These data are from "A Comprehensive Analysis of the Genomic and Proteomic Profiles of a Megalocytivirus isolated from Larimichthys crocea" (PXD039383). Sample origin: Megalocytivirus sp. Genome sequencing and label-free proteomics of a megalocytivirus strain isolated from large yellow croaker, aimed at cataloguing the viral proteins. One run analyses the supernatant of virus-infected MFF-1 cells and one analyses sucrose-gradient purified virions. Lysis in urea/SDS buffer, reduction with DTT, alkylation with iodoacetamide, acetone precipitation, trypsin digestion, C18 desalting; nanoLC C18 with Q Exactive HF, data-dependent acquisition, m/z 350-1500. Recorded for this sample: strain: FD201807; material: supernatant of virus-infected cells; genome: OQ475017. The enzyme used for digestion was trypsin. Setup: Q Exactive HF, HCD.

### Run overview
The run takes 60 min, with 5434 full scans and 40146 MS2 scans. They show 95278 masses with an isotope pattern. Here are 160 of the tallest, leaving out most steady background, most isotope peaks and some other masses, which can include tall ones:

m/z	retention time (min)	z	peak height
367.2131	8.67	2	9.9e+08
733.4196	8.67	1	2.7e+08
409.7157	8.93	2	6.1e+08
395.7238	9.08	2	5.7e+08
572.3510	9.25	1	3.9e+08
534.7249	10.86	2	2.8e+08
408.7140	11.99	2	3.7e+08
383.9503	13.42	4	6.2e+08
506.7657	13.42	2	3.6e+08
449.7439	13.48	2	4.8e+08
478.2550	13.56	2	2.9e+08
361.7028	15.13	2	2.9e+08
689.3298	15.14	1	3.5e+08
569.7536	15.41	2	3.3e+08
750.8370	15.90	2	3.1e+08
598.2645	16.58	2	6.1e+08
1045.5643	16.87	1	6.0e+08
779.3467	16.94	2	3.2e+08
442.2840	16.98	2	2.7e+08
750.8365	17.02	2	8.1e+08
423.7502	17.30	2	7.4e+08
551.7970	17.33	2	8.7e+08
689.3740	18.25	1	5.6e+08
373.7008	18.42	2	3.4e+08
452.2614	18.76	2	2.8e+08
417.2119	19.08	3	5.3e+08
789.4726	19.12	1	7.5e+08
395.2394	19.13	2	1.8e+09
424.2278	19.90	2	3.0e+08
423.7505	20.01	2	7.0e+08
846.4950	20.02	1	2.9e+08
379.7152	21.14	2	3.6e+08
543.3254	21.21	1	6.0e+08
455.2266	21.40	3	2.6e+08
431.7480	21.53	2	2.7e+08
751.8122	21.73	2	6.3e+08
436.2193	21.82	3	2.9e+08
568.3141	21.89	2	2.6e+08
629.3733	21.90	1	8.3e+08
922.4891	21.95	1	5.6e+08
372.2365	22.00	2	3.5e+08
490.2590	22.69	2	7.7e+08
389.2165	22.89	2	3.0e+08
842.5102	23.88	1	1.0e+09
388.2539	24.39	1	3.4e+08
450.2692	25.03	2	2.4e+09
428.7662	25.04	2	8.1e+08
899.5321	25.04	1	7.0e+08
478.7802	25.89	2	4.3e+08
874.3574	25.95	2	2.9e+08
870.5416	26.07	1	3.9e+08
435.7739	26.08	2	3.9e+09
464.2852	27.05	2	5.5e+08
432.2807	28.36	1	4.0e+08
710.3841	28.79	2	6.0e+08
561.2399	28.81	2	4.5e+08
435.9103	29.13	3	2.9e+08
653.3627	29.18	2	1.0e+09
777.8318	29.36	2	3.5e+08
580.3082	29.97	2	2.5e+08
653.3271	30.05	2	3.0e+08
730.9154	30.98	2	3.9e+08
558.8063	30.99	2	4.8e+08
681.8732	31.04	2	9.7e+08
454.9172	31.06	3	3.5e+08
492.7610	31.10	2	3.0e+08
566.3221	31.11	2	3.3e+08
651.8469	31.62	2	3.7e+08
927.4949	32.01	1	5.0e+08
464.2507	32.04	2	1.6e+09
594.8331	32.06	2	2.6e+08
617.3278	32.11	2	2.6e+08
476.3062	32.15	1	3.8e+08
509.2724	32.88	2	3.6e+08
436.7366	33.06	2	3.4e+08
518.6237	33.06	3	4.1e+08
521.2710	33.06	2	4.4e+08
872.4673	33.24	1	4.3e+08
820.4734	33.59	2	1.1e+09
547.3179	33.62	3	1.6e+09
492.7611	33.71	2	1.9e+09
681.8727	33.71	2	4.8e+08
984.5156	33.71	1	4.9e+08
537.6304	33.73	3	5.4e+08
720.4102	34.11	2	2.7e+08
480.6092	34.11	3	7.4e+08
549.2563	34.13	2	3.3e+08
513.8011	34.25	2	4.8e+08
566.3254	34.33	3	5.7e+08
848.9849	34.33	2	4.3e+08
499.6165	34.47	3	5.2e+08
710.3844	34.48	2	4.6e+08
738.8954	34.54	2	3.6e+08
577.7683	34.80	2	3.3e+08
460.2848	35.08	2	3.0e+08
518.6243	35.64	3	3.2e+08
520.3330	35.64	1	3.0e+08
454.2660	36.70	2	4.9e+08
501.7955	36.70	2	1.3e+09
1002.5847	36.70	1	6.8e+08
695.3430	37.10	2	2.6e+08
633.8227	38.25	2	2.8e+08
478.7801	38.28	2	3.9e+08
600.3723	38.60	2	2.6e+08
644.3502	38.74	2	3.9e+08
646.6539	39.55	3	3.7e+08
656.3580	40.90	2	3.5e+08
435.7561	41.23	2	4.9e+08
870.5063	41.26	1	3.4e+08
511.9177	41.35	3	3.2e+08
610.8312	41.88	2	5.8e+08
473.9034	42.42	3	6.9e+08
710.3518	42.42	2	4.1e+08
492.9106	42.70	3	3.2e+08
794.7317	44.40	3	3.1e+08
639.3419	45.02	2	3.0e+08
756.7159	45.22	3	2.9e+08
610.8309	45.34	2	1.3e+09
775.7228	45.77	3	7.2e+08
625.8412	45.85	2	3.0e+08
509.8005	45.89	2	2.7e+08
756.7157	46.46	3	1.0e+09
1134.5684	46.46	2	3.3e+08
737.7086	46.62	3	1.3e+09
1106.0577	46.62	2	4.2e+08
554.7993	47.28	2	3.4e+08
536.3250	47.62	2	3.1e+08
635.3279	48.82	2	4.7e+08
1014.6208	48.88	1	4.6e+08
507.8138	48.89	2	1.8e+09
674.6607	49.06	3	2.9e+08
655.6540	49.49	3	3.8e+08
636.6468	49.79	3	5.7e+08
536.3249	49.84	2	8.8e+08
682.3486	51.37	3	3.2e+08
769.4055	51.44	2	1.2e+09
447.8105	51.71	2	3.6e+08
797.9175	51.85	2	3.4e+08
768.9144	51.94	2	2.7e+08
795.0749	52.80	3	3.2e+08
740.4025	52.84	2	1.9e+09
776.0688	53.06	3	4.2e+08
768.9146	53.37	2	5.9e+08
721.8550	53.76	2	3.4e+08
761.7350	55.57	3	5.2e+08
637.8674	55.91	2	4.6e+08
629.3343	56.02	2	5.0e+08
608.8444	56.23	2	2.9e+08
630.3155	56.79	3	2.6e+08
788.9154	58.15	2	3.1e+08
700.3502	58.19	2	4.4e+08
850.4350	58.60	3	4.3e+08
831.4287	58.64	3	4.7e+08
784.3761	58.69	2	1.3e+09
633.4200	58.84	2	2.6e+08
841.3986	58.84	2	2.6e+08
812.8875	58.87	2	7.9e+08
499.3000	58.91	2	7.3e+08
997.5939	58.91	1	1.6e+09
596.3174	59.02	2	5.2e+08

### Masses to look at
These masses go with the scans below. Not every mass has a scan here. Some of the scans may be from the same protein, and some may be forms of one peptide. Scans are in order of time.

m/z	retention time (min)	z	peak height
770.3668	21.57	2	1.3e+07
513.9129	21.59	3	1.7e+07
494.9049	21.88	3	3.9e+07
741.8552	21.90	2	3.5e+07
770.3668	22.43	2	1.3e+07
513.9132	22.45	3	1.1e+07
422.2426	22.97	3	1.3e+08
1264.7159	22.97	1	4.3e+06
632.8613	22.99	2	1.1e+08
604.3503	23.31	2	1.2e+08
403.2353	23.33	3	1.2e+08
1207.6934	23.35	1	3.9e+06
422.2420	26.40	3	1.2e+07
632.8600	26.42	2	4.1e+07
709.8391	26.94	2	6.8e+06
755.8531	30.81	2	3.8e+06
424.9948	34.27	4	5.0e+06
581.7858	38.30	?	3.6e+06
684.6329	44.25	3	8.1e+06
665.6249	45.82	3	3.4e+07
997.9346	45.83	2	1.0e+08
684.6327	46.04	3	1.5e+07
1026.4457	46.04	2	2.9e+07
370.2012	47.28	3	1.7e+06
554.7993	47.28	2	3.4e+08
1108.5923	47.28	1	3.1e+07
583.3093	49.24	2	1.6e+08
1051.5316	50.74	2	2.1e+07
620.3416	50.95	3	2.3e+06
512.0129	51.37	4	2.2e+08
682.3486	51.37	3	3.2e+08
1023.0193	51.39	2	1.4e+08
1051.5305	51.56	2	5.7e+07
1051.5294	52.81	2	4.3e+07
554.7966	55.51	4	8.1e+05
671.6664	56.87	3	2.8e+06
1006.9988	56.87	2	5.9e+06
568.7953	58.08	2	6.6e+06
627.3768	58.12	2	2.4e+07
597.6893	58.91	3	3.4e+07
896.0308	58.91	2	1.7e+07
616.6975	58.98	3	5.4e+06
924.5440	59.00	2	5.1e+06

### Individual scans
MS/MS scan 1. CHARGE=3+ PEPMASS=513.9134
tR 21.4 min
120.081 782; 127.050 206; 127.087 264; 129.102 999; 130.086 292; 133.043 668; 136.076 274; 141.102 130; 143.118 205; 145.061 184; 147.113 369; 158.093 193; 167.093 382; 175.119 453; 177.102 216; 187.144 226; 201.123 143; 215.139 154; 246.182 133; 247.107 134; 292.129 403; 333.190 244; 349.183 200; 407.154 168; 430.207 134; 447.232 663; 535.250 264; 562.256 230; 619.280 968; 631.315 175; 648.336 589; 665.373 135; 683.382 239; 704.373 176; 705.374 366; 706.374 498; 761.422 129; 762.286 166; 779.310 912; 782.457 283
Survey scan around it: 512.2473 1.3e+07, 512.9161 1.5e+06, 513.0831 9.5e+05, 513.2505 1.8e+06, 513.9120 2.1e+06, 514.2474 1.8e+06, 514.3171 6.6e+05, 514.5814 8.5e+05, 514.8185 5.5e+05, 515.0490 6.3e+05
Peak identities: nothing assigned
Putative IDs: unknown

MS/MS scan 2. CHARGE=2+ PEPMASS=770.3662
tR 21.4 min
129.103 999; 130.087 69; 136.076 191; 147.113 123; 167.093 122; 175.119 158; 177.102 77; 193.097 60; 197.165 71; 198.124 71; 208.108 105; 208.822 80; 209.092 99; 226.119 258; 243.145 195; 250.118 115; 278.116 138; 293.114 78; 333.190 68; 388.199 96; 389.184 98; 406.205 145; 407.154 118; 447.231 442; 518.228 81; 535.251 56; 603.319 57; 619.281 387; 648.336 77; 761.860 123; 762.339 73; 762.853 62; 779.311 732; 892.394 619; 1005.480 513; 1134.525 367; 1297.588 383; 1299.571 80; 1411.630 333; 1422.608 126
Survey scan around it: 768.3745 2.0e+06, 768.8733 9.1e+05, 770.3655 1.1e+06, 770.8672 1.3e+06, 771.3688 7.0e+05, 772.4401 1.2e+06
Peak identities: nothing assigned
Putative IDs: unknown

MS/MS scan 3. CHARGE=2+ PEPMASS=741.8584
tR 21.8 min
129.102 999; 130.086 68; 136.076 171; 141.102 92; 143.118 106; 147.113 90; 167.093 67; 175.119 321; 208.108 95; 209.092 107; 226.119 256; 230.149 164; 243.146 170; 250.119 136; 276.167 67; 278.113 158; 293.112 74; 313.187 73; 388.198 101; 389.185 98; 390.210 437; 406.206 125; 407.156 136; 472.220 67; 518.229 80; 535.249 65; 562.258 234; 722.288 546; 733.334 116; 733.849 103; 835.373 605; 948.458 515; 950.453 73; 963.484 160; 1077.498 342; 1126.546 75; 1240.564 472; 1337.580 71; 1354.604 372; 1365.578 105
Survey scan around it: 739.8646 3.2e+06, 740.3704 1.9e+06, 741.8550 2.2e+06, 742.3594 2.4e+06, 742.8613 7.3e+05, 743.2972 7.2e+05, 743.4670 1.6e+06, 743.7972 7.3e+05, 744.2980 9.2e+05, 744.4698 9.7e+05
Peak identities:
175.12	y1 +R
276.17	y2 +T
390.21	y3 +N
562.26	y5 +GD
722.29	y6 +C(cam)
835.37	y7 +L
948.46	y8 +L
1077.50	y9 +E
1240.56	y10 +Y
1354.60	y11 +N
243.15	b2 +KN
406.21	b3 +Y
535.25	b4 +E
1337.58	y11-NH3
226.12	b2-NH3
388.20	b3-H2O
389.19	b3-NH3
518.23	b4-NH3
733.33	precursor-NH3 2+
250.12	internal-NY-CO
278.11	internal-NY
293.11	internal-YE
407.16	internal-NYE
136.08	immonium Y
Putative IDs: {"KNYELLC(cam)GDNTR": "99%"}

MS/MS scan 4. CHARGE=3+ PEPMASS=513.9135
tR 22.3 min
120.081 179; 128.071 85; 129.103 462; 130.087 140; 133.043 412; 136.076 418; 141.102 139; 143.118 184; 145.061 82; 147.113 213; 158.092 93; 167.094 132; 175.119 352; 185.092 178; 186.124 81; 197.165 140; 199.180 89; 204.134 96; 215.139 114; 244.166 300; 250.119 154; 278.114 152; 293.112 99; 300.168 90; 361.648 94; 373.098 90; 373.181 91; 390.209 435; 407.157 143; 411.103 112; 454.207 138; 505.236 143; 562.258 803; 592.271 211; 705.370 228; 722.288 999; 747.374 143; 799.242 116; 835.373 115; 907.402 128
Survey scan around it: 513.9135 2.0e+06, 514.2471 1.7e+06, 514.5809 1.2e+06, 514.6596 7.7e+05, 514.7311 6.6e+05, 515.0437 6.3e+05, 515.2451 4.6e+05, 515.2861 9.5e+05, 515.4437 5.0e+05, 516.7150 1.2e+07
Relative to scan 3, the neutral mass is about 57.02 Da heavier. Shared peaks include scan 3's y1, y3, y5, y6 and y7. Moved by the same mass: that scan's b2 to 300.17, b4 to 592.27.
Peak identities:
175.12	y1 +R
390.21	y3 +NT
505.24	y4 +D
562.26	y5 +G
722.29	y6 +C(cam)
361.65	y6 2+
835.37	y7 +L
186.12	b1 +(cam)-K
300.17	b2 +N
592.27	b4 +YE
158.09	y1-NH3
373.18	y3-NH3
250.12	internal-NY-CO
278.11	internal-NY
293.11	internal-YE
407.16	internal-NYE
133.04	immonium C(cam)
136.08	immonium Y
Putative IDs: {"(cam)-KNYELLC(cam)GDNTR": "65%", "K(cam)NYELLC(cam)GDNTR": "10%", "KNYE(cam)LLC(cam)GDNTR": "10%"}
The site of the modification is ambiguous.

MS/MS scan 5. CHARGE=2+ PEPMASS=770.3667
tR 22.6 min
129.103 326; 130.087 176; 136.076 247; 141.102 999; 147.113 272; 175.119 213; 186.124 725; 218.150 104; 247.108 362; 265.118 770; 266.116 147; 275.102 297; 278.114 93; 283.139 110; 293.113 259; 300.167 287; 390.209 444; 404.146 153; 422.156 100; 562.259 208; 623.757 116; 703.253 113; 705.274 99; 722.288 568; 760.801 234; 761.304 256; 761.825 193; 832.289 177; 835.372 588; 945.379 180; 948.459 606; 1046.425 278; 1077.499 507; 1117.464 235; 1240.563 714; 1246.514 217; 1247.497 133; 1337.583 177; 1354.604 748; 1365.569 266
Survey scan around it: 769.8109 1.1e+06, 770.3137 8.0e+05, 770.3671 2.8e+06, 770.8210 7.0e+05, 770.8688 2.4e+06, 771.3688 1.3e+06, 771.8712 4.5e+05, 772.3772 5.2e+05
Compared with scan 3, the neutral mass is about 57.02 Da heavier. Recurring here: that scan's y3, y5, y6, y7, y8, y9, y10 and y11. Moved by the same mass: that scan's b2 to 300.17.
Peak identities:
175.12	y1 +R
390.21	y3 +NT
562.26	y5 +GD
722.29	y6 +C(cam)
835.37	y7 +L
948.46	y8 +L
1077.50	y9 +E
1240.56	y10 +Y
1354.60	y11 +N
186.12	b1 +(cam)-K
300.17	b2 +N
1337.58	y11-NH3
283.14	b2-NH3
265.12	internal-YE-CO
275.10	internal-YE-H2O
278.11	internal-NY
293.11	internal-YE
136.08	immonium Y
Putative IDs: {"(cam)-KNYELLC(cam)GDNTR": "80%", "K(cam)NYELLC(cam)GDNTR": "10%"}
The site of the modification is ambiguous.

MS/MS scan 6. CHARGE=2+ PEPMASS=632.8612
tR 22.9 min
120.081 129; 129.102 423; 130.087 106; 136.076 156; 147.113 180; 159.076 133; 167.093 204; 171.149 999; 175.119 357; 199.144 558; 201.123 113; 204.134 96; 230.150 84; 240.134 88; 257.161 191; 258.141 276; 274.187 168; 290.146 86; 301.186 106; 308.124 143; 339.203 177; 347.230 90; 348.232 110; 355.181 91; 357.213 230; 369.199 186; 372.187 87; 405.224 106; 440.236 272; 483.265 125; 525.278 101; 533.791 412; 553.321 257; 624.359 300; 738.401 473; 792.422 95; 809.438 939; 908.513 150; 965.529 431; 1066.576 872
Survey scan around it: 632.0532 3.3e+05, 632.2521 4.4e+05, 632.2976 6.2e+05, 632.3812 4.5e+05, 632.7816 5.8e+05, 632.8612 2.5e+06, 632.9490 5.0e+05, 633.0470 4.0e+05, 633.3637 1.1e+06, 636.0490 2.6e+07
Peak identities:
175.12	y1 +R
369.20	y2 +H(cam)
440.24	y3 +A
553.32	y4 +L
624.36	y5 +A
738.40	y6 +N
809.44	y7 +A
405.22	y7 2+
908.51	y8 +V
965.53	y9 +G
483.27	y9 2+
1066.58	y10 +T
533.79	y10 2+
199.14	b2 +VV
357.21	b4 +TG
525.28	y10-NH3 2+
339.20	b4-H2O
171.15	a2
159.08	internal-TG
201.12	internal-VT
Putative IDs: {"VVTGVANALAH(cam)R": "90%"}

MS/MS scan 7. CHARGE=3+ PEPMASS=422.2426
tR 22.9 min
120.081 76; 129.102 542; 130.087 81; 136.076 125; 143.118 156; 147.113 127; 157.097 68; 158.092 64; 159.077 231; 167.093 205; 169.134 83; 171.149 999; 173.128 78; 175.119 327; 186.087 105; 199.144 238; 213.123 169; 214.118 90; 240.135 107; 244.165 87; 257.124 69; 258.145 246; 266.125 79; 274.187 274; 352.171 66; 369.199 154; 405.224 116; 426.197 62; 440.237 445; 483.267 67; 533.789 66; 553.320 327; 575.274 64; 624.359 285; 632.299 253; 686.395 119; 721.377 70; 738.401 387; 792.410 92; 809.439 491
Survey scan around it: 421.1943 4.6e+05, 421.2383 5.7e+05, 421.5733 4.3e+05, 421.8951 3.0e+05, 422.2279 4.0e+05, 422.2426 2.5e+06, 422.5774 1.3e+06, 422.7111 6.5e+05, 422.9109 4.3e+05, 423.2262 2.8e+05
The same neutral mass as scan 6, at another charge and at about the same time. Shared peaks include that scan's y3, y4, y5, y6, y7, y7 2+, y9 2+ and y10 2+.
Peak identities:
175.12	y1 +R
369.20	y2 +H(cam)
440.24	y3 +A
553.32	y4 +L
624.36	y5 +A
738.40	y6 +N
809.44	y7 +A
405.22	y7 2+
483.27	y9 2+ +GV
533.79	y10 2+ +T
199.14	b2 +VV
158.09	y1-NH3
352.17	y2-NH3
721.38	y6-NH3
792.41	y7-NH3
171.15	a2
129.10	internal-GV-CO
157.10	internal-GV
159.08	internal-TG
186.09	internal-AN
240.14	internal-VTG-H2O
257.12	internal-ANA
258.15	internal-VTG
266.13	internal-AH(cam)
Putative IDs: {"VVTGVANALAH(cam)R": "90%"}

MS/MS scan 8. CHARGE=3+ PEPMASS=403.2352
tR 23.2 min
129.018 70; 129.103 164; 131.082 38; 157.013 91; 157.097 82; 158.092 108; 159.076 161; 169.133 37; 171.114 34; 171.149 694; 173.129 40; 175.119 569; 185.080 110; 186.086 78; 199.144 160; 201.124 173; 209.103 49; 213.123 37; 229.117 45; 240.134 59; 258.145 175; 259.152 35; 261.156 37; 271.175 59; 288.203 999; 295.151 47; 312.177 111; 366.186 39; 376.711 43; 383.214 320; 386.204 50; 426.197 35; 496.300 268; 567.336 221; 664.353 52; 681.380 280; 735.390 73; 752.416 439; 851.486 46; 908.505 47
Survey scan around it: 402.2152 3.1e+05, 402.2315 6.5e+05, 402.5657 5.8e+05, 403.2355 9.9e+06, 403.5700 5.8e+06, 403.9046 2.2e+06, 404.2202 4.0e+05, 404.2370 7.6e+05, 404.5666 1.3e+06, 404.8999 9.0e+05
Against scan 7, the neutral mass is about 57.02 Da lighter. The peaks in common include that scan's b2 and y1. Moved by the same mass: that scan's y2 to 312.18, y3 to 383.21, y4 to 496.30, y5 to 567.34, y6 to 681.38.
Peak identities:
175.12	y1 +R
312.18	y2 +H
383.21	y3 +A
496.30	y4 +L
567.34	y5 +A
681.38	y6 +N
752.42	y7 +A
376.71	y7 2+
851.49	y8 +V
908.51	y9 +G
199.14	b2 +VV
158.09	y1-NH3
295.15	y2-NH3
366.19	y3-NH3
664.35	y6-NH3
735.39	y7-NH3
171.15	a2
129.10	internal-GV-CO
131.08	internal-TG-CO
157.10	internal-GV
159.08	internal-TG
171.11	internal-VA
173.13	internal-VT-CO
186.09	internal-AN
201.12	internal-VT
209.10	internal-AH
240.13	internal-VTG-H2O
258.15	internal-VTG
Putative IDs: {"VVTGVANALAHR": "99%"}

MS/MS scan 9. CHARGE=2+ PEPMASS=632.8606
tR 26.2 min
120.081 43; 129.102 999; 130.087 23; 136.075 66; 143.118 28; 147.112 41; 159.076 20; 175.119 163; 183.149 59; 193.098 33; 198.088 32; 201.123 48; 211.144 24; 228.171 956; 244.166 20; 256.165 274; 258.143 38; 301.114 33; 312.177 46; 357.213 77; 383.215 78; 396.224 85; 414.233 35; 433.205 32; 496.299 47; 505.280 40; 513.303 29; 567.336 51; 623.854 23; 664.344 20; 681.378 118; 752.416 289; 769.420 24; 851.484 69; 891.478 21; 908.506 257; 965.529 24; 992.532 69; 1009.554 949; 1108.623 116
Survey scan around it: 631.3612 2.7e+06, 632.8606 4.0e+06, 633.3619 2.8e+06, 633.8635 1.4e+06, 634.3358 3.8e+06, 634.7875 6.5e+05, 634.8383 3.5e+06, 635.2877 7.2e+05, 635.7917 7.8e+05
Relative to scan 8, this peptide measures about 57.02 Da heavier. The peaks in common include that scan's y2, y3, y4, y5, y6, y7, y8 and y9. Moved by the same mass: that scan's b2 to 256.17.
Peak identities:
175.12	y1 +R
312.18	y2 +H
383.22	y3 +A
496.30	y4 +L
567.34	y5 +A
681.38	y6 +N
752.42	y7 +A
851.48	y8 +V
908.51	y9 +G
1009.55	y10 +T
505.28	y10 2+
1108.62	y11 +V
256.17	b2 +(cam)-VV
357.21	b3 +T
414.23	b4 +G
513.30	b5 +V
769.42	b8 +ANA
891.48	y9-NH3
992.53	y10-NH3
396.22	b4-H2O
129.10	a1
228.17	a2
623.85	precursor-H2O 2+
159.08	internal-TG
201.12	internal-VT
258.14	internal-VTG
Putative IDs: {"(cam)-VVTGVANALAHR": "85%"}

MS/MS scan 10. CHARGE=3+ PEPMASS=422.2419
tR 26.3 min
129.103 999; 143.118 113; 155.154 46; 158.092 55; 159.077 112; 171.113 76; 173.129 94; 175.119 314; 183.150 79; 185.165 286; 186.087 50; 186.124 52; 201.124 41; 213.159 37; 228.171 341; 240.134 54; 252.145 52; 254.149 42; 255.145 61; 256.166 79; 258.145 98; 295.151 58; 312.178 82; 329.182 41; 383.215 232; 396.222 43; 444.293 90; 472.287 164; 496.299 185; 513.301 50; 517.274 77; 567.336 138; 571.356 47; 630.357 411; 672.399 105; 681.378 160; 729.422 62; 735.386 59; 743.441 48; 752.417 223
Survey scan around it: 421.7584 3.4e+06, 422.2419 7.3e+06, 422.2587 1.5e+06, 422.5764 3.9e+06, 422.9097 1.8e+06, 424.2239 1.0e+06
Same neutral mass as scan 9, in a different charge state and at about the same time. Recurring here: scan 9's b5, y1, y2, y3, y4, y5, y6 and y7.
Peak identities:
175.12	y1 +R
312.18	y2 +H
383.22	y3 +A
496.30	y4 +L
567.34	y5 +A
681.38	y6 +N
752.42	y7 +A
256.17	b2 +(cam)-VV
513.30	b5 +TGV
158.09	y1-NH3
295.15	y2-NH3
735.39	y7-NH3
396.22	b4-H2O
129.10	a1
228.17	a2
143.12	internal-VA-CO
159.08	internal-TG
171.11	internal-VA
173.13	internal-VT-CO
186.09	internal-AN
201.12	internal-VT
240.13	internal-VTG-H2O
258.15	internal-VTG
329.18	internal-TGVA
Putative IDs: {"(cam)-VVTGVANALAHR": "70%"}

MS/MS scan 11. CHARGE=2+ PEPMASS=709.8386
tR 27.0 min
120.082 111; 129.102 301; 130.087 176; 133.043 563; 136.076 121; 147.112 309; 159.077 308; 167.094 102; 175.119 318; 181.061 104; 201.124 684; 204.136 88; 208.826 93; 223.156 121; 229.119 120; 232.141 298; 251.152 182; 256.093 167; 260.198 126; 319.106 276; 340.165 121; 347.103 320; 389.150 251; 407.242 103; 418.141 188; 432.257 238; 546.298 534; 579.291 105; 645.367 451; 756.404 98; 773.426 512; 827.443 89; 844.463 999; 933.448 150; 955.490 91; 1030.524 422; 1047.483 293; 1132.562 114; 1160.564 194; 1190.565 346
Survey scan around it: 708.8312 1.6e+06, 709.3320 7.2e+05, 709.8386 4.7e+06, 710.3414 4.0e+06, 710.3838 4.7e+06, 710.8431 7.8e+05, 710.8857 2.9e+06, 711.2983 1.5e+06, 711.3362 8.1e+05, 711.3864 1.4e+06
Peak identities:
175.12	y1 +R
232.14	y2 +G
432.26	y4 +SL
546.30	y5 +N
645.37	y6 +V
773.43	y7 +Q
844.46	y8 +A
1030.52	y9 +E(cam)
1190.57	y10 +C(cam)
229.12	b2 +DI
389.15	b3 +C(cam)
756.40	y7-NH3
827.44	y8-NH3
201.12	a2
319.11	internal-C(cam)E(cam)-CO
347.10	internal-C(cam)E(cam)
418.14	internal-C(cam)E(cam)A
133.04	immonium C(cam)
Putative IDs: {"DIC(cam)E(cam)AQVNSLGR": "90%"}

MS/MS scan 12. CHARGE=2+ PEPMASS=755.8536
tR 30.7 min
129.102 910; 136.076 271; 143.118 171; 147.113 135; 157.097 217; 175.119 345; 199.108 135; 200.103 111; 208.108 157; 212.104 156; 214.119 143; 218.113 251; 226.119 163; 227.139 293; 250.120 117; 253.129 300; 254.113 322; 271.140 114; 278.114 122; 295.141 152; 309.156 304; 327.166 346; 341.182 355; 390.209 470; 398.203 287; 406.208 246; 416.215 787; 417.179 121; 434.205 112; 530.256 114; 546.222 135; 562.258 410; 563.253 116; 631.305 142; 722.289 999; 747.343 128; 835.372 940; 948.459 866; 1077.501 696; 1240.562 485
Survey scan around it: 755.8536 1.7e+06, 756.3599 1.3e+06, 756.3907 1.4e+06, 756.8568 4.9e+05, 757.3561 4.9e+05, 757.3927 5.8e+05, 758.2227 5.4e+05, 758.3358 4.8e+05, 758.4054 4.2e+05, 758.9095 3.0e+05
Compared with scan 3, the neutral mass is about 27.99 Da heavier. The peaks in common include that scan's y1, y3, y5, y6, y7, y8, y9 and y10. Moved by the same mass: that scan's b2 to 271.14, b3 to 434.21.
Peak identities:
175.12	y1 +R
390.21	y3 +NT
562.26	y5 +GD
722.29	y6 +C(cam)
835.37	y7 +L
948.46	y8 +L
1077.50	y9 +E
1240.56	y10 +Y
157.10	b1 +(fo)-K
271.14	b2 +N
434.21	b3 +Y
253.13	b2-H2O
254.11	b2-NH3
417.18	b3-NH3
546.22	b4-NH3
129.10	a1
406.21	a3
747.34	precursor-NH3 2+
250.12	internal-NY-CO
278.11	internal-NY
136.08	immonium Y
Putative IDs: {"(fo)-KNYELLC(cam)GDNTR": "85%"}

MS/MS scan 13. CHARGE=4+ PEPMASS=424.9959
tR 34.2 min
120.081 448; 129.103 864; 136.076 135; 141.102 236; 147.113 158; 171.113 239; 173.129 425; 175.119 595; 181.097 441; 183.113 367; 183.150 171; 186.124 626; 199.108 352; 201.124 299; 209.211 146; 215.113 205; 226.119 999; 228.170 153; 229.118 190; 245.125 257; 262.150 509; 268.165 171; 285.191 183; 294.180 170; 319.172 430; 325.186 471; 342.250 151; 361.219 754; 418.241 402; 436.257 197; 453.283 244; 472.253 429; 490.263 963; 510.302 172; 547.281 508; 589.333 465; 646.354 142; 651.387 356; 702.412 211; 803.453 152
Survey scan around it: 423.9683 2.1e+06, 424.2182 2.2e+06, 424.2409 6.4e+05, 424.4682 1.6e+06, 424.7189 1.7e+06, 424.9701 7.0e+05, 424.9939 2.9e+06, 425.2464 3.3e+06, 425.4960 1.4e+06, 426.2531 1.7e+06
Peak identities:
175.12	y1 +R
262.15	y2 +S
361.22	y3 +V
490.26	y4 +E
589.33	y5 +V
702.41	y6 +L
803.45	y7 +T
186.12	b1 +(cam)-K
285.19	b2 +V
510.30	b4 +PQ
245.13	y2-NH3
472.25	y4-H2O
268.17	b2-NH3
183.11	b3-NH3 2+
171.11	internal-TP-CO
181.10	internal-TP-H2O
199.11	internal-TP
201.12	internal-VE-CO
226.12	internal-PQ
229.12	internal-VE
325.19	internal-VPQ
Putative IDs: {"(cam)-KVPQVSTPTLVEVSR": "75%", "K(cam)VPQVSTPTLVEVSR": "5%"}
The site of the modification is ambiguous.

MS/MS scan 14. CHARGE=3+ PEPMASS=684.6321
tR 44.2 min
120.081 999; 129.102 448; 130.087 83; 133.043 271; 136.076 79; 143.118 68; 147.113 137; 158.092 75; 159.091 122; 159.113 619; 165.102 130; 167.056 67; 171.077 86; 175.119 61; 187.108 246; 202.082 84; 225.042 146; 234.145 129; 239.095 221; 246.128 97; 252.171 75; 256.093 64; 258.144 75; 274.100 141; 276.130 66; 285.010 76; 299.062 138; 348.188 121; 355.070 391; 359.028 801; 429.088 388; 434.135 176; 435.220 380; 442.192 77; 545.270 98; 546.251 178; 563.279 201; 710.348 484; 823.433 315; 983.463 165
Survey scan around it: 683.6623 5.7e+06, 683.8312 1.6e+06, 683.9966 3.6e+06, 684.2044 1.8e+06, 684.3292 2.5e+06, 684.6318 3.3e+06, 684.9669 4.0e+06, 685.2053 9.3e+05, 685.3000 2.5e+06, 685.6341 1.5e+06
Peak identities:
147.11	y1 +K
234.15	y2 +S
348.19	y3 +N
435.22	y4 +S
563.28	y5 +Q
710.35	y6 +F
823.43	y7 +L
983.46	y8 +C(cam)
187.11	b2 +SV
129.10	y1-H2O
130.09	y1-NH3
545.27	y5-H2O
546.25	y5-NH3
442.19	b4-H2O
159.11	a2
202.08	internal-SN
434.14	internal-TD(cam)C(cam)
120.08	immonium F
133.04	immonium C(cam)
Putative IDs: {"SVTD(cam)C(cam)TSNFC(cam)LFQSNSK": "65%"}

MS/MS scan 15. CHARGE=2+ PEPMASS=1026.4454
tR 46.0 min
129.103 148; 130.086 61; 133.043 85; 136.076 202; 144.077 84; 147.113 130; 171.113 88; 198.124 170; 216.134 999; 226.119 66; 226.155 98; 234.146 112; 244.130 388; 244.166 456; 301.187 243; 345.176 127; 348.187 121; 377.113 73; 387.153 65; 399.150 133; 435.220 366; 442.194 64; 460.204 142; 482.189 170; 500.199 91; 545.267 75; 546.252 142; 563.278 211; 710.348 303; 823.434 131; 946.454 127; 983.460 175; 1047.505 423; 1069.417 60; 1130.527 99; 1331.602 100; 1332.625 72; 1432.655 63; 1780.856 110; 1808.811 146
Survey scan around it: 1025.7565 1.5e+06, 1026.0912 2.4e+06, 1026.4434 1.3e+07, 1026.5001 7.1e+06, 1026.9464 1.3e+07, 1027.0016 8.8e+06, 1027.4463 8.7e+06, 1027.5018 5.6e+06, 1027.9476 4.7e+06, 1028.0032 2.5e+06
Peak identities:
147.11	y1 +K
234.15	y2 +S
348.19	y3 +N
435.22	y4 +S
563.28	y5 +Q
710.35	y6 +F
823.43	y7 +L
983.46	y8 +C(cam)
1130.53	y9 +F
1331.60	y11 +SN
1432.66	y12 +T
244.13	b2 +(cam)-SV
345.18	b3 +T
460.20	b4 +D
1069.42	b9
129.10	y1-H2O
130.09	y1-NH3
545.27	y5-H2O
546.25	y5-NH3
226.12	b2-H2O
442.19	b4-H2O
216.13	a2
377.11	internal-TDC(cam)
133.04	immonium C(cam)
Putative IDs: {"(cam)-SVTDC(cam)TSNFC(cam)LFQSNSK": "70%"}

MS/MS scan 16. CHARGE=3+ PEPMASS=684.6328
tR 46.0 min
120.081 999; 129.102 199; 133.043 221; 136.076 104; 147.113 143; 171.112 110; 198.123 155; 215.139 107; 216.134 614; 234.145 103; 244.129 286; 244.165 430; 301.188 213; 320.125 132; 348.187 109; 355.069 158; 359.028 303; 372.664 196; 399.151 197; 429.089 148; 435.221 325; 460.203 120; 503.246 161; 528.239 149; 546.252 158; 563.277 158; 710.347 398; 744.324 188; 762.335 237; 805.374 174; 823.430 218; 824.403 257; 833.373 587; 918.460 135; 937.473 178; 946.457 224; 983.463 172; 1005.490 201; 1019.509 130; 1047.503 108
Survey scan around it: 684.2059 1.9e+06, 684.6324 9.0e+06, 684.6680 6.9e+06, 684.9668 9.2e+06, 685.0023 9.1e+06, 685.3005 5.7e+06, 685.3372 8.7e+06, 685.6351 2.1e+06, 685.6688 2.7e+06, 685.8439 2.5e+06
Peak identities:
147.11	y1 +K
234.15	y2 +S
348.19	y3 +N
435.22	y4 +S
563.28	y5 +Q
710.35	y6 +F
823.43	y7 +L
983.46	y8 +C(cam)
244.13	b2 +(cam)-SV
460.20	b4 +TD
129.10	y1-H2O
546.25	y5-NH3
216.13	a2
120.08	immonium F
133.04	immonium C(cam)
Putative IDs: {"(cam)-SVTDC(cam)TSNFC(cam)LFQSNSK": "70%"}

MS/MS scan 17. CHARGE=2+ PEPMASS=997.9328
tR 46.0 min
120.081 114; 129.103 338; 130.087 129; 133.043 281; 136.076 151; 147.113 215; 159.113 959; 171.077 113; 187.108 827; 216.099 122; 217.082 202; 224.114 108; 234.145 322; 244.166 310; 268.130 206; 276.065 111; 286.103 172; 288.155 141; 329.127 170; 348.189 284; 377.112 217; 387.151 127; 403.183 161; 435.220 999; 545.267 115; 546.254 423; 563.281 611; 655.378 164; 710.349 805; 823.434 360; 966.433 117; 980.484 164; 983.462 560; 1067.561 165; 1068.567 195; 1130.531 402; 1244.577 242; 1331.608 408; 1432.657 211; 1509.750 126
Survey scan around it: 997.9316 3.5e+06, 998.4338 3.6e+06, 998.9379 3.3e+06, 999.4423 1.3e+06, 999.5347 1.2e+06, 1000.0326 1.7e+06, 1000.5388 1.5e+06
Peak identities:
147.11	y1 +K
234.15	y2 +S
348.19	y3 +N
435.22	y4 +S
563.28	y5 +Q
710.35	y6 +F
823.43	y7 +L
983.46	y8 +C(cam)
1130.53	y9 +F
1244.58	y10 +N
1331.61	y11 +S
1432.66	y12 +T
187.11	b2 +SV
288.16	b3 +T
403.18	b4 +D
129.10	y1-H2O
130.09	y1-NH3
545.27	y5-H2O
546.25	y5-NH3
966.43	y8-NH3
159.11	a2
216.10	internal-QS
217.08	internal-TD
276.07	internal-DC(cam)
377.11	internal-TDC(cam)
120.08	immonium F
133.04	immonium C(cam)
Putative IDs: {"SVTDC(cam)TSNFC(cam)LFQSNSK": "99%"}

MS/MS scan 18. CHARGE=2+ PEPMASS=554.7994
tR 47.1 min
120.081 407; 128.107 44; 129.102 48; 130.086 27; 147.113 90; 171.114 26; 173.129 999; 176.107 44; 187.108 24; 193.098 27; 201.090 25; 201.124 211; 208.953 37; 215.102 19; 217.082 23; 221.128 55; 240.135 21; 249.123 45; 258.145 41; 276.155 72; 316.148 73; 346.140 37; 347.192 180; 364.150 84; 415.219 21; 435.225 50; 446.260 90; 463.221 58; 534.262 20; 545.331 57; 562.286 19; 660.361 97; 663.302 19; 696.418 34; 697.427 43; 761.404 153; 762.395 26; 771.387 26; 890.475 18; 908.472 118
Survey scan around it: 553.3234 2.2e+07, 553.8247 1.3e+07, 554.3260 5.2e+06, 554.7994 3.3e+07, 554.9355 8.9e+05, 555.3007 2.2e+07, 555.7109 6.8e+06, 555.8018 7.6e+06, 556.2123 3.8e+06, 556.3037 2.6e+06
Peak identities:
147.11	y1 +K
276.16	y2 +E
347.19	y3 +A
446.26	y4 +V
545.33	y5 +V
660.36	y6 +D
761.40	y7 +T
908.47	y8 +F
201.12	b2 +SL
762.40	b7
129.10	y1-H2O
130.09	y1-NH3
258.15	y2-H2O
173.13	a2
171.11	internal-VA
187.11	internal-DV-CO
215.10	internal-DV
217.08	internal-TD
221.13	internal-FT-CO
249.12	internal-FT
316.15	internal-TDV
346.14	internal-FTD-H2O
364.15	internal-FTD
415.22	internal-TDVV
463.22	internal-FTDV
120.08	immonium F
Putative IDs: {"SLFTDVVAEK": "99%"}

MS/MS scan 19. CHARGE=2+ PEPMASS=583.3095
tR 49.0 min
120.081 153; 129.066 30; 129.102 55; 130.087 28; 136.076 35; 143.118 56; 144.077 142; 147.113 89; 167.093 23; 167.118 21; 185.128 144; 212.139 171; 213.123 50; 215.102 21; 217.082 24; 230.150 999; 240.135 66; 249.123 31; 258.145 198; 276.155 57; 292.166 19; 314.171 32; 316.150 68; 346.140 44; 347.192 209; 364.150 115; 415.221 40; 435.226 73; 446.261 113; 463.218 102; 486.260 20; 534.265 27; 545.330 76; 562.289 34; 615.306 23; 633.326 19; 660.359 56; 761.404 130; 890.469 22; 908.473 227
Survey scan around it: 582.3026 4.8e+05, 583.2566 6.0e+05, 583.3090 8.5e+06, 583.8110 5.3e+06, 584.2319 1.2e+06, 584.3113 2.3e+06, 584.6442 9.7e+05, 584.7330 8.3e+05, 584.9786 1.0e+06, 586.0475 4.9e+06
Against scan 18, this peptide measures about 57.02 Da heavier. Shared peaks include that scan's y1, y2, y3, y4, y5, y6, y7 and y8. Moved by the same mass: that scan's b2 to 258.15.
Peak identities:
147.11	y1 +K
276.16	y2 +E
347.19	y3 +A
446.26	y4 +V
545.33	y5 +V
660.36	y6 +D
761.40	y7 +T
908.47	y8 +F
258.15	b2 +(cam)-SL
890.47	b8
129.10	y1-H2O
130.09	y1-NH3
240.14	b2-H2O
230.15	a2
215.10	internal-DV
217.08	internal-TD
249.12	internal-FT
314.17	internal-DVV
316.15	internal-TDV
346.14	internal-FTD-H2O
364.15	internal-FTD
415.22	internal-TDVV
463.22	internal-FTDV
120.08	immonium F
Putative IDs: {"(cam)-SLFTDVVAEK": "70%"}

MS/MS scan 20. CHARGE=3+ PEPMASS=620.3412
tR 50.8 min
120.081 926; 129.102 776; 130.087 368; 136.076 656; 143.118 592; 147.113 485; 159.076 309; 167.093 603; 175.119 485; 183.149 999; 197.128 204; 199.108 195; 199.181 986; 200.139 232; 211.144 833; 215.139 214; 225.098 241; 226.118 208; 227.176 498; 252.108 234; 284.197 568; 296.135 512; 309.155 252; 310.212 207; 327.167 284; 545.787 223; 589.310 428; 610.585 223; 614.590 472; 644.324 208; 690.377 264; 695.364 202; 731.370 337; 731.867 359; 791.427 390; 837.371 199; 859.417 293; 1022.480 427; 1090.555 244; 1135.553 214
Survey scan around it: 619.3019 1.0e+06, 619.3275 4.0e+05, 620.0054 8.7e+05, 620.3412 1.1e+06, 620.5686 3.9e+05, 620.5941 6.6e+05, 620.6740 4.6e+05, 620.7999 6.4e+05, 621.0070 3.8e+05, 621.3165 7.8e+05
Peak identities:
147.11	y1 +K
589.31	y4 +H(cam)FT
1090.56	y8
545.79	y8 2+
159.08	b2 +TG
129.10	y1-H2O
130.09	y1-NH3
310.21	internal-PIV
120.08	immonium F
136.08	immonium Y
Putative IDs: {"TGIPIVTSPYQIH(cam)FTK": "40%"}

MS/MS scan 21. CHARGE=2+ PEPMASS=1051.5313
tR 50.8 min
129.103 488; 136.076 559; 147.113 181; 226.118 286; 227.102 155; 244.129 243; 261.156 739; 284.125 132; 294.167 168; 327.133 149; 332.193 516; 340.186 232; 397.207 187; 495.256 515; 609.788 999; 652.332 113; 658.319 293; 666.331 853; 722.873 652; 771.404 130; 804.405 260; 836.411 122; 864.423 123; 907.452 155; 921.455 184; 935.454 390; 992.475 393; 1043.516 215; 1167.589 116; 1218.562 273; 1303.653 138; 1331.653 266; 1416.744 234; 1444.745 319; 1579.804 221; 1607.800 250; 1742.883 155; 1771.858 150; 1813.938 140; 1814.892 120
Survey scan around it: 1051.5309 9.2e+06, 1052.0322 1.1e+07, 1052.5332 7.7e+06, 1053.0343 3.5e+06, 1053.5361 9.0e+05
Peak identities:
147.11	y1 +K
261.16	y2 +N
332.19	y3 +A
495.26	y4 +Y
658.32	y5 +Y
771.40	y6 +L
294.17	b2 +RH
864.42	b6
935.45	b7 +A
1218.56	b9 +PE(cam)
609.79	b9 2+
1331.65	b10 +L
666.33	b10 2+
1444.75	b11 +L
722.87	b11 2+
1607.80	b12 +Y
804.41	b12 2+
921.46	b14 2+ +YA
129.10	y1-H2O
244.13	y2-NH3
907.45	a7
1303.65	a10
1416.74	a11
1579.80	a12
284.13	internal-PE(cam)
327.13	internal-YY
397.21	internal-PE(cam)L
136.08	immonium Y
Putative IDs: {"RHPYFYAPE(cam)LLYYANK": "75%"}

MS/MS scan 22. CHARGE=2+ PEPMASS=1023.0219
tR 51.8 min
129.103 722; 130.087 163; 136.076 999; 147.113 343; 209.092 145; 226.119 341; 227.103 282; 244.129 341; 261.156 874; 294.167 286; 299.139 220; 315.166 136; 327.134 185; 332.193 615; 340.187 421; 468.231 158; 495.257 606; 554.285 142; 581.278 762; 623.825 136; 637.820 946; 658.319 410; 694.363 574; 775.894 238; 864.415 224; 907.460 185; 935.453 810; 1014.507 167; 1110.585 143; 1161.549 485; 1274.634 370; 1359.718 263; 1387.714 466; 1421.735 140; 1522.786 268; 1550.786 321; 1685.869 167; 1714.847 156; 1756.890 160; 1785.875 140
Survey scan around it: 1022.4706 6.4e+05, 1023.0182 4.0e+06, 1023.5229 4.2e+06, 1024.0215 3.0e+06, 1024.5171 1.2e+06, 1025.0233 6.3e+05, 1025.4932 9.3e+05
Peak identities:
147.11	y1 +K
261.16	y2 +N
332.19	y3 +A
495.26	y4 +Y
658.32	y5 +Y
1110.59	y9
294.17	b2 +RH
554.29	b4 +PY
864.42	b6 +FY
935.45	b7 +A
1161.55	b9 +PE
581.28	b9 2+
1274.63	b10 +L
637.82	b10 2+
1387.71	b11 +L
694.36	b11 2+
1550.79	b12 +Y
775.89	b12 2+
129.10	y1-H2O
130.09	y1-NH3
244.13	y2-NH3
315.17	y3-NH3
907.46	a7
1359.72	a11
1522.79	a12
1014.51	precursor-NH3 2+
209.09	internal-PE-H2O
227.10	internal-PE
299.14	internal-YY-CO
327.13	internal-YY
340.19	internal-PEL
136.08	immonium Y
Putative IDs: {"RHPYFYAPELLYYANK": "99%"}

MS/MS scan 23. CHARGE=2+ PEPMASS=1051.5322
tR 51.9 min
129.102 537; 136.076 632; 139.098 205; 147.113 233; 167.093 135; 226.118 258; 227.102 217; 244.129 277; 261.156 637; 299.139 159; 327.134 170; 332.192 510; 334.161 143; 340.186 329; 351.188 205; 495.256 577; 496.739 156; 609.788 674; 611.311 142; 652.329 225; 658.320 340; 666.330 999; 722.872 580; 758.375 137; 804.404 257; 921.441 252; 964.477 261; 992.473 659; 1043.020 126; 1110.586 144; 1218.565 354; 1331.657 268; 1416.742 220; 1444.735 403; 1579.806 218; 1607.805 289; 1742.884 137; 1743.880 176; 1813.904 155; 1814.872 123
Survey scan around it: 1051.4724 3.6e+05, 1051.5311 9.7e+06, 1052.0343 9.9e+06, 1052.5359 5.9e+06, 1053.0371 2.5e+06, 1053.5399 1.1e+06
Compared with scan 22, this peptide measures about 57.02 Da heavier. The peaks in common include scan 22's y1, y2, y3, y4, y5 and y9. Moved by the same mass: scan 22's b2 to 351.19, b4 to 611.31, b6 to 921.44, b7 to 992.47, b9 to 1218.57.
Peak identities:
147.11	y1 +K
261.16	y2 +N
332.19	y3 +A
495.26	y4 +Y
658.32	y5 +Y
1110.59	y9
351.19	b2 +RH(cam)
611.31	b4 +PY
758.38	b5 +F
921.44	b6 +Y
992.47	b7 +A
1218.57	b9 +PE
609.79	b9 2+
1331.66	b10 +L
666.33	b10 2+
1444.74	b11 +L
722.87	b11 2+
1607.81	b12 +Y
804.40	b12 2+
129.10	y1-H2O
244.13	y2-NH3
964.48	y15-H2O 2+
334.16	b2-NH3
1416.74	a11
1579.81	a12
1043.02	precursor-NH3 2+
227.10	internal-PE
299.14	internal-YY-CO
327.13	internal-YY
340.19	internal-PEL
136.08	immonium Y
Putative IDs: {"RH(cam)PYFYAPELLYYANK": "70%"}

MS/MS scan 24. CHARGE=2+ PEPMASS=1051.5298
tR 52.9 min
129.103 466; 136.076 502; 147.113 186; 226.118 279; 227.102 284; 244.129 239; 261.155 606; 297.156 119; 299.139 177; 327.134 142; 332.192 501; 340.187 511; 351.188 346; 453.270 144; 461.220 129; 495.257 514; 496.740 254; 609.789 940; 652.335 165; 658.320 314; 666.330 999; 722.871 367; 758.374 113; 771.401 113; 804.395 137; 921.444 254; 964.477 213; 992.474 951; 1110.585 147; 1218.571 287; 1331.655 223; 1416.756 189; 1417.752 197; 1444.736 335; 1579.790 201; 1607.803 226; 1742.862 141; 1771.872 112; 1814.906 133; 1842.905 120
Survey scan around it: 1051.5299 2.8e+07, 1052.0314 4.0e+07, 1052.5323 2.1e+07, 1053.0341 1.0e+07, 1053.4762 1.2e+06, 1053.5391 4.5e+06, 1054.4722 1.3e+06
Compared with scan 22, this peptide measures about 57.02 Da heavier. Recurring here: scan 22's y1, y2, y3, y4, y5 and y9. Shifted by that mass, divided by the ion's charge: that scan's b2 to 351.19, b6 to 921.44, b7 to 992.47, b9 to 1218.57, b9 2+ to 609.79.
Peak identities:
147.11	y1 +K
261.16	y2 +N
332.19	y3 +A
495.26	y4 +Y
658.32	y5 +Y
771.40	y6 +L
1110.59	y9 +PEL
351.19	b2 +RH(cam)
758.37	b5 +PYF
921.44	b6 +Y
992.47	b7 +A
1218.57	b9 +PE
609.79	b9 2+
1331.66	b10 +L
666.33	b10 2+
1444.74	b11 +L
722.87	b11 2+
1607.80	b12 +Y
129.10	y1-H2O
244.13	y2-NH3
964.48	y15-H2O 2+
227.10	internal-PE
299.14	internal-YY-CO
327.13	internal-YY
340.19	internal-PEL
453.27	internal-PELL
136.08	immonium Y
Putative IDs: {"RH(cam)PYFYAPELLYYANK": "70%"}

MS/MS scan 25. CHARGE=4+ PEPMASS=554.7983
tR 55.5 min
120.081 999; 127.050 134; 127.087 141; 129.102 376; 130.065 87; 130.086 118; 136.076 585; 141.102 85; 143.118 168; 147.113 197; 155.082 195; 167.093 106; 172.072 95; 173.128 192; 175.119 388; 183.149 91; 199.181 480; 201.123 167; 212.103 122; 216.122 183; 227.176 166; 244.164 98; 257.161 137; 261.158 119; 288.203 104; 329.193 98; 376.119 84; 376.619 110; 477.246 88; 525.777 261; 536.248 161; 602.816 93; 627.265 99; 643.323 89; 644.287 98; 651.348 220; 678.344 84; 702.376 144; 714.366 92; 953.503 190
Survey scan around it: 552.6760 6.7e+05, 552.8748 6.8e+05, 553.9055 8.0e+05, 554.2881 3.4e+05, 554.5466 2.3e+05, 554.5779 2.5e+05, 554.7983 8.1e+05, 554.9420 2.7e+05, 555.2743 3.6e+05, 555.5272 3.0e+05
Peak identities:
175.12	y1 +R
643.32	y5
714.37	y6 +A
953.50	y9 +PAA
477.25	y9 2+
525.78	y10 2+ +P
602.82	y12 2+ +PG
651.35	y13 2+ +P
227.18	b2 +LL
199.18	a2
127.09	internal-GP-CO
155.08	internal-GP
261.16	internal-LF
120.08	immonium F
Putative IDs: {"LLN(deam)GTPLFGPPGPPAAASPFHR at M+1": "85%"}

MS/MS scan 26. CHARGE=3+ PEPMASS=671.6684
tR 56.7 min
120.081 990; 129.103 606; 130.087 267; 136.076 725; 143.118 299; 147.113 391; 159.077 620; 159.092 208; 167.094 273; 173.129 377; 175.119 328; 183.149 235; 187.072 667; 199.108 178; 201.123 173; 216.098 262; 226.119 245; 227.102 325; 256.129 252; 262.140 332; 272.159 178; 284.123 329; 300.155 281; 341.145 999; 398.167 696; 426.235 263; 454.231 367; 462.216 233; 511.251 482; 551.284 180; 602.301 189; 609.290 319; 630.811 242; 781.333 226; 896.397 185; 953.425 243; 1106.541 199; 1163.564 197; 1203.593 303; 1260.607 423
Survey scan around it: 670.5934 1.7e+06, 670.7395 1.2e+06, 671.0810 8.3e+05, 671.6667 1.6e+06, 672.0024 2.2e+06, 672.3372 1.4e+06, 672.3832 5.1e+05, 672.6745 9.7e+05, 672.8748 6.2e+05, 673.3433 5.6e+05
Peak identities:
147.11	y1 +K
262.14	y2 +D
462.22	y4 +AE
609.29	y5 +F
781.33	y6 +D(cam)
953.43	y8 +TA
1163.56	y10 +PL
1260.61	y11 +P
630.81	y11 2+
187.07	b2 +DA
300.16	b3 +I
129.10	y1-H2O
130.09	y1-NH3
159.08	a2
272.16	a3
341.15	internal-PEN
454.23	internal-IPEN
551.28	internal-PENLP
120.08	immonium F
Putative IDs: {"DAIPENLPPLTAD(cam)FAEDK": "70%"}

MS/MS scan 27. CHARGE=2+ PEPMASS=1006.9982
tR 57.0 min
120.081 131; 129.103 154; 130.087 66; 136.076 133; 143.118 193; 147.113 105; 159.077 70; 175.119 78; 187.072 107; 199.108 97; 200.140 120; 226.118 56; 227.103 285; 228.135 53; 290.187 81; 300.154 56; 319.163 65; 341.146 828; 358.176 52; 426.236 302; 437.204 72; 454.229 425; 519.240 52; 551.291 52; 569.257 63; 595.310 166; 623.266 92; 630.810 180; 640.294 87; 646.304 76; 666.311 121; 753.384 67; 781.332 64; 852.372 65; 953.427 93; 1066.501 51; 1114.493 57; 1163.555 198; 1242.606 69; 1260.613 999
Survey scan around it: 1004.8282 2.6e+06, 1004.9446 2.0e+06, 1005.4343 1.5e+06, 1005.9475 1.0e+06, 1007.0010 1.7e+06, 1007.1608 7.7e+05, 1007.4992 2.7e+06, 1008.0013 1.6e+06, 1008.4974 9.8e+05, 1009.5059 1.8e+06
Peak identities:
147.11	y1 +K
319.16	y2 +D(cam)
519.24	y4 +AE
666.31	y5 +F
781.33	y6 +D
852.37	y7 +A
953.43	y8 +T
1066.50	y9 +L
1163.56	y10 +P
1260.61	y11 +P
630.81	y11 2+
187.07	b2 +DA
300.15	b3 +I
640.29	b6 +PEN
753.38	b7 +L
129.10	y1-H2O
130.09	y1-NH3
1242.61	y11-H2O
623.27	b6-NH3
159.08	a2
199.11	internal-PE-CO
200.14	internal-NL-CO
227.10	internal-PE
228.14	internal-NL
341.15	internal-PEN
454.23	internal-IPEN
595.31	internal-PPLTAD
120.08	immonium F
Putative IDs: {"DAIPENLPPLTADFAED(cam)K": "70%"}

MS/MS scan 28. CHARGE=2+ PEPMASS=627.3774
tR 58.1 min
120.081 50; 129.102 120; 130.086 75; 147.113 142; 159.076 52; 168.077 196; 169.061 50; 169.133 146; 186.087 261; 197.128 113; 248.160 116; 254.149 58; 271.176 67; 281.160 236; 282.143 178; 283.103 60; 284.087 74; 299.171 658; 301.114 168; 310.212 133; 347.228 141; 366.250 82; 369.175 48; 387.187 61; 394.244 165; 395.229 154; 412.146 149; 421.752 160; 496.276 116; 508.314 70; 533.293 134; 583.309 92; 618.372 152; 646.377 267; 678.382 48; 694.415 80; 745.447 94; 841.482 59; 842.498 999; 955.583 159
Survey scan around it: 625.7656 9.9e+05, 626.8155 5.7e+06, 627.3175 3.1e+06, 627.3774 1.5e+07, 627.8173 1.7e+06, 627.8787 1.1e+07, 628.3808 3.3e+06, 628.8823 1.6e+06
Peak identities:
147.11	y1 +K
347.23	y3 +SL
533.29	y4 +E(cam)
646.38	y5 +L
745.45	y6 +V
842.50	y7 +P
421.75	y7 2+
955.58	y8 +L
186.09	b2 +QG
299.17	b3 +L
129.10	y1-H2O
130.09	y1-NH3
168.08	b2-H2O
169.06	b2-NH3
281.16	b3-H2O
282.14	b3-NH3
394.24	b4-H2O
395.23	b4-NH3
271.18	a3
618.37	precursor-H2O 2+
169.13	internal-PV-CO
197.13	internal-PV
310.21	internal-LPV
369.18	internal-LE(cam)S-H2O
387.19	internal-LE(cam)S
496.28	internal-PVLE(cam)
583.31	internal-PVLE(cam)S
Putative IDs: {"QGLLPVLE(cam)SLK": "90%"}

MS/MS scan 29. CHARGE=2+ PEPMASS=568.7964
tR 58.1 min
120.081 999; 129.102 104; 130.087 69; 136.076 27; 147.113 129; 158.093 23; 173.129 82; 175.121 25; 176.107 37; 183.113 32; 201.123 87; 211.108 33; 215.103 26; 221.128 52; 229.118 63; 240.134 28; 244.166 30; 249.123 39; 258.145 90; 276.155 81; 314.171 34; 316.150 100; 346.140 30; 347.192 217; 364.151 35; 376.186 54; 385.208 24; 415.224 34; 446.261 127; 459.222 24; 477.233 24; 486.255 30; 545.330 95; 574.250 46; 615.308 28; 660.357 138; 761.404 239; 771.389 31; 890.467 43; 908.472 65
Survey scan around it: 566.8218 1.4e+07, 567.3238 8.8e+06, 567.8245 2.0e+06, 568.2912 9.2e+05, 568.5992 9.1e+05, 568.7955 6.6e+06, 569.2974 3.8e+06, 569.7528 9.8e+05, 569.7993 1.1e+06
Against scan 18, the neutral mass is about 27.99 Da heavier. Shared peaks include that scan's y1, y2, y3, y4, y5, y6, y7 and y8. Shifted by that mass: that scan's b2 to 229.12.
Peak identities:
147.11	y1 +K
276.16	y2 +E
347.19	y3 +A
446.26	y4 +V
545.33	y5 +V
660.36	y6 +D
761.40	y7 +T
908.47	y8 +F
229.12	b2 +(fo)-SL
376.19	b3 +F
477.23	b4 +T
129.10	y1-H2O
130.09	y1-NH3
258.15	y2-H2O
890.47	y8-H2O
211.11	b2-H2O
459.22	b4-H2O
574.25	b5-H2O
201.12	a2
215.10	internal-DV
221.13	internal-FT-CO
249.12	internal-FT
314.17	internal-DVV
316.15	internal-TDV
346.14	internal-FTD-H2O
364.15	internal-FTD
385.21	internal-DVVA
120.08	immonium F
Putative IDs: {"(fo)-SLFTDVVAEK": "90%"}

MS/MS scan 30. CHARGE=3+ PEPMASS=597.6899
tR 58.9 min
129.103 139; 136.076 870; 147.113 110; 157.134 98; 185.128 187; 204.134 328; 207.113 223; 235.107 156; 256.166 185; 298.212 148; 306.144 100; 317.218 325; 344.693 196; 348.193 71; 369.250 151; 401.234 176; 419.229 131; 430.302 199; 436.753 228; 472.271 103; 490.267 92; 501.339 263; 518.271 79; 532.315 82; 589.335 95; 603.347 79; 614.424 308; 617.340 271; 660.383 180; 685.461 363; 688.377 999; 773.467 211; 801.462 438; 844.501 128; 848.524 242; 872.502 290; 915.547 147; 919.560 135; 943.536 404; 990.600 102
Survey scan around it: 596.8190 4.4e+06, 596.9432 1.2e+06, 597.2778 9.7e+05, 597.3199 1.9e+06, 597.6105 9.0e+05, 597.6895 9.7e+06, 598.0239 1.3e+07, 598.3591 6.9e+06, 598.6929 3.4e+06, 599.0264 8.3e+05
Peak identities:
147.11	y1 +K
204.13	y2 +G
317.22	y3 +L
430.30	y4 +L
501.34	y5 +A
614.42	y6 +L
685.46	y7 +A
848.52	y8 +Y
919.56	y9 +A
990.60	y10 +A
518.27	b4
617.34	b5 +V
688.38	b6 +A
344.69	b6 2+
801.46	b7 +I
401.23	b7 2+
872.50	b8 +A
436.75	b8 2+
943.54	b9 +A
472.27	b9 2+
129.10	y1-H2O
660.38	a6
773.47	a7
844.50	a8
157.13	internal-AI-CO
185.13	internal-AI
207.11	internal-AY-CO
235.11	internal-AY
256.17	internal-AIA
298.21	internal-LAL
306.14	internal-AAY
348.19	internal-YAL
369.25	internal-ALAL
419.23	internal-IAAY
136.08	immonium Y
Putative IDs: {"RPYTVAIAAYALALLGK": "99%"}

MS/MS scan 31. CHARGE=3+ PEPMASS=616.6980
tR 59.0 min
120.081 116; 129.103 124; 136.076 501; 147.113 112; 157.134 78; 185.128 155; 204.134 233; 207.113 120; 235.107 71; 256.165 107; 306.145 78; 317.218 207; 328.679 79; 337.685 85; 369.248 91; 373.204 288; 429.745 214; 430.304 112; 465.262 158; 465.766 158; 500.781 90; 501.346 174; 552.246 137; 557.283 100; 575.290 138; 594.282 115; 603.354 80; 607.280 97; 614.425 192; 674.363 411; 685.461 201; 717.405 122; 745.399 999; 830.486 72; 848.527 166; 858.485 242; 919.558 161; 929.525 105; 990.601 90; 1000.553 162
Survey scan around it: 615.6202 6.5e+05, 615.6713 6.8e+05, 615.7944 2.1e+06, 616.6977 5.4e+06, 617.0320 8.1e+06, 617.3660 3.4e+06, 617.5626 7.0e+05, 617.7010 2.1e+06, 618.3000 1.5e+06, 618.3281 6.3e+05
Compared with scan 30, this peptide measures about 57.02 Da heavier. Shared peaks include that scan's y3, y4, y5, y6, y7, y8, y9 and y10. Shifted by that mass, divided by the ion's charge: that scan's b4 to 575.29, b5 to 674.36, b6 to 745.40, b6 2+ to 373.20, b7 to 858.49.
Peak identities:
147.11	y1 +K
204.13	y2 +G
317.22	y3 +L
430.30	y4 +L
501.35	y5 +A
614.43	y6 +L
685.46	y7 +A
848.53	y8 +Y
919.56	y9 +A
990.60	y10 +A
575.29	b4
674.36	b5 +V
337.69	b5 2+
745.40	b6 +A
373.20	b6 2+
858.49	b7 +I
429.75	b7 2+
929.53	b8 +A
465.26	b8 2+
1000.55	b9 +A
500.78	b9 2+
129.10	y1-H2O
557.28	b4-H2O
328.68	b5-H2O 2+
717.41	a6
830.49	a7
157.13	internal-AI-CO
185.13	internal-AI
207.11	internal-AY-CO
235.11	internal-AY
256.17	internal-AIA
306.15	internal-AAY
369.25	internal-ALAL
136.08	immonium Y
465.77	b8 2+ 13C
Putative IDs: {"(cam)-RPYTVAIAAYALALLGK": "70%"}

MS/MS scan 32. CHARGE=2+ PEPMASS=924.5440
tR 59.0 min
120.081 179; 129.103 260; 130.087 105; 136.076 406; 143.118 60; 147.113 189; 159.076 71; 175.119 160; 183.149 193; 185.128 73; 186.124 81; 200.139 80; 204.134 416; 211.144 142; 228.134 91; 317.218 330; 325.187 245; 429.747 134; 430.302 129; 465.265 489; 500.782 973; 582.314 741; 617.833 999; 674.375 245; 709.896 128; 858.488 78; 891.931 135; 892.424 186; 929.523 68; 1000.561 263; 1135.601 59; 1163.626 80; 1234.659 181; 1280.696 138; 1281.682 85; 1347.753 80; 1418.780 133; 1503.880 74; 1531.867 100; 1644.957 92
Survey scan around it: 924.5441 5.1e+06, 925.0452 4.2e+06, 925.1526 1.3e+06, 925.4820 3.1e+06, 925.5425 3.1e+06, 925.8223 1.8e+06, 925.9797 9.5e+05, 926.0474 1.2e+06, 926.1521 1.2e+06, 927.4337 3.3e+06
Peak identities: nothing assigned
Putative IDs: not identified

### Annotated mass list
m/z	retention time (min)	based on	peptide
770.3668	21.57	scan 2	no label
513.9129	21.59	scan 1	no label
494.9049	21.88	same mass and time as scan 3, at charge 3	KNYELLC(cam)GDNTR
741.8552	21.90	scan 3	KNYELLC(cam)GDNTR
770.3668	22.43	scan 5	(cam)-KNYELLC(cam)GDNTR (site uncertain)
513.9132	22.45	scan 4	(cam)-KNYELLC(cam)GDNTR (site uncertain)
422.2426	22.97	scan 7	VVTGVANALAH(cam)R
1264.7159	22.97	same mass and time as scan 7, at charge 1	VVTGVANALAH(cam)R
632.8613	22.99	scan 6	VVTGVANALAH(cam)R
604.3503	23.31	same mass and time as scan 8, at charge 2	VVTGVANALAHR
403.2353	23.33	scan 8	VVTGVANALAHR
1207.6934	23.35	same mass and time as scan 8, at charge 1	VVTGVANALAHR
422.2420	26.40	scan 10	(cam)-VVTGVANALAHR (uncertain)
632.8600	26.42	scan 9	(cam)-VVTGVANALAHR
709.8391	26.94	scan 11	DIC(cam)E(cam)AQVNSLGR
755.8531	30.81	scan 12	(fo)-KNYELLC(cam)GDNTR
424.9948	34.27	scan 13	(cam)-KVPQVSTPTLVEVSR (uncertain)
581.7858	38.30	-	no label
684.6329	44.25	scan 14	SVTD(cam)C(cam)TSNFC(cam)LFQSNSK (uncertain)
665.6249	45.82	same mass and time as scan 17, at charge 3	SVTDC(cam)TSNFC(cam)LFQSNSK
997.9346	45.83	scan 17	SVTDC(cam)TSNFC(cam)LFQSNSK
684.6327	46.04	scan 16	(cam)-SVTDC(cam)TSNFC(cam)LFQSNSK (uncertain)
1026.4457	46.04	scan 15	(cam)-SVTDC(cam)TSNFC(cam)LFQSNSK (uncertain)
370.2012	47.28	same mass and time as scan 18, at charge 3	SLFTDVVAEK
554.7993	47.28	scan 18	SLFTDVVAEK
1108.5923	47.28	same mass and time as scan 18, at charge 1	SLFTDVVAEK
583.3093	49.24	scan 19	(cam)-SLFTDVVAEK (uncertain)
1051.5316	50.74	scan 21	RHPYFYAPE(cam)LLYYANK (uncertain)
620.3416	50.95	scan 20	TGIPIVTSPYQIH(cam)FTK (only a guess)
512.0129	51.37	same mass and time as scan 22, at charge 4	RHPYFYAPELLYYANK
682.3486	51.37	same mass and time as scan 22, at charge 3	RHPYFYAPELLYYANK
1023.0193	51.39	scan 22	RHPYFYAPELLYYANK
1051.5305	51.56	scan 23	RH(cam)PYFYAPELLYYANK (uncertain)
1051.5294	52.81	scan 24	RH(cam)PYFYAPELLYYANK (uncertain)
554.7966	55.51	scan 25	LLN(deam)GTPLFGPPGPPAAASPFHR at M+1
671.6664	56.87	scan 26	DAIPENLPPLTAD(cam)FAEDK (uncertain)
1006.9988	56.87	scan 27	DAIPENLPPLTADFAED(cam)K (uncertain)
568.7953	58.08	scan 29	(fo)-SLFTDVVAEK
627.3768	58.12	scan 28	QGLLPVLE(cam)SLK
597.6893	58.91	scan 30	RPYTVAIAAYALALLGK
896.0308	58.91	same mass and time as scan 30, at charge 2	RPYTVAIAAYALALLGK
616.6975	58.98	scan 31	(cam)-RPYTVAIAAYALALLGK (uncertain)
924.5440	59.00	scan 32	no label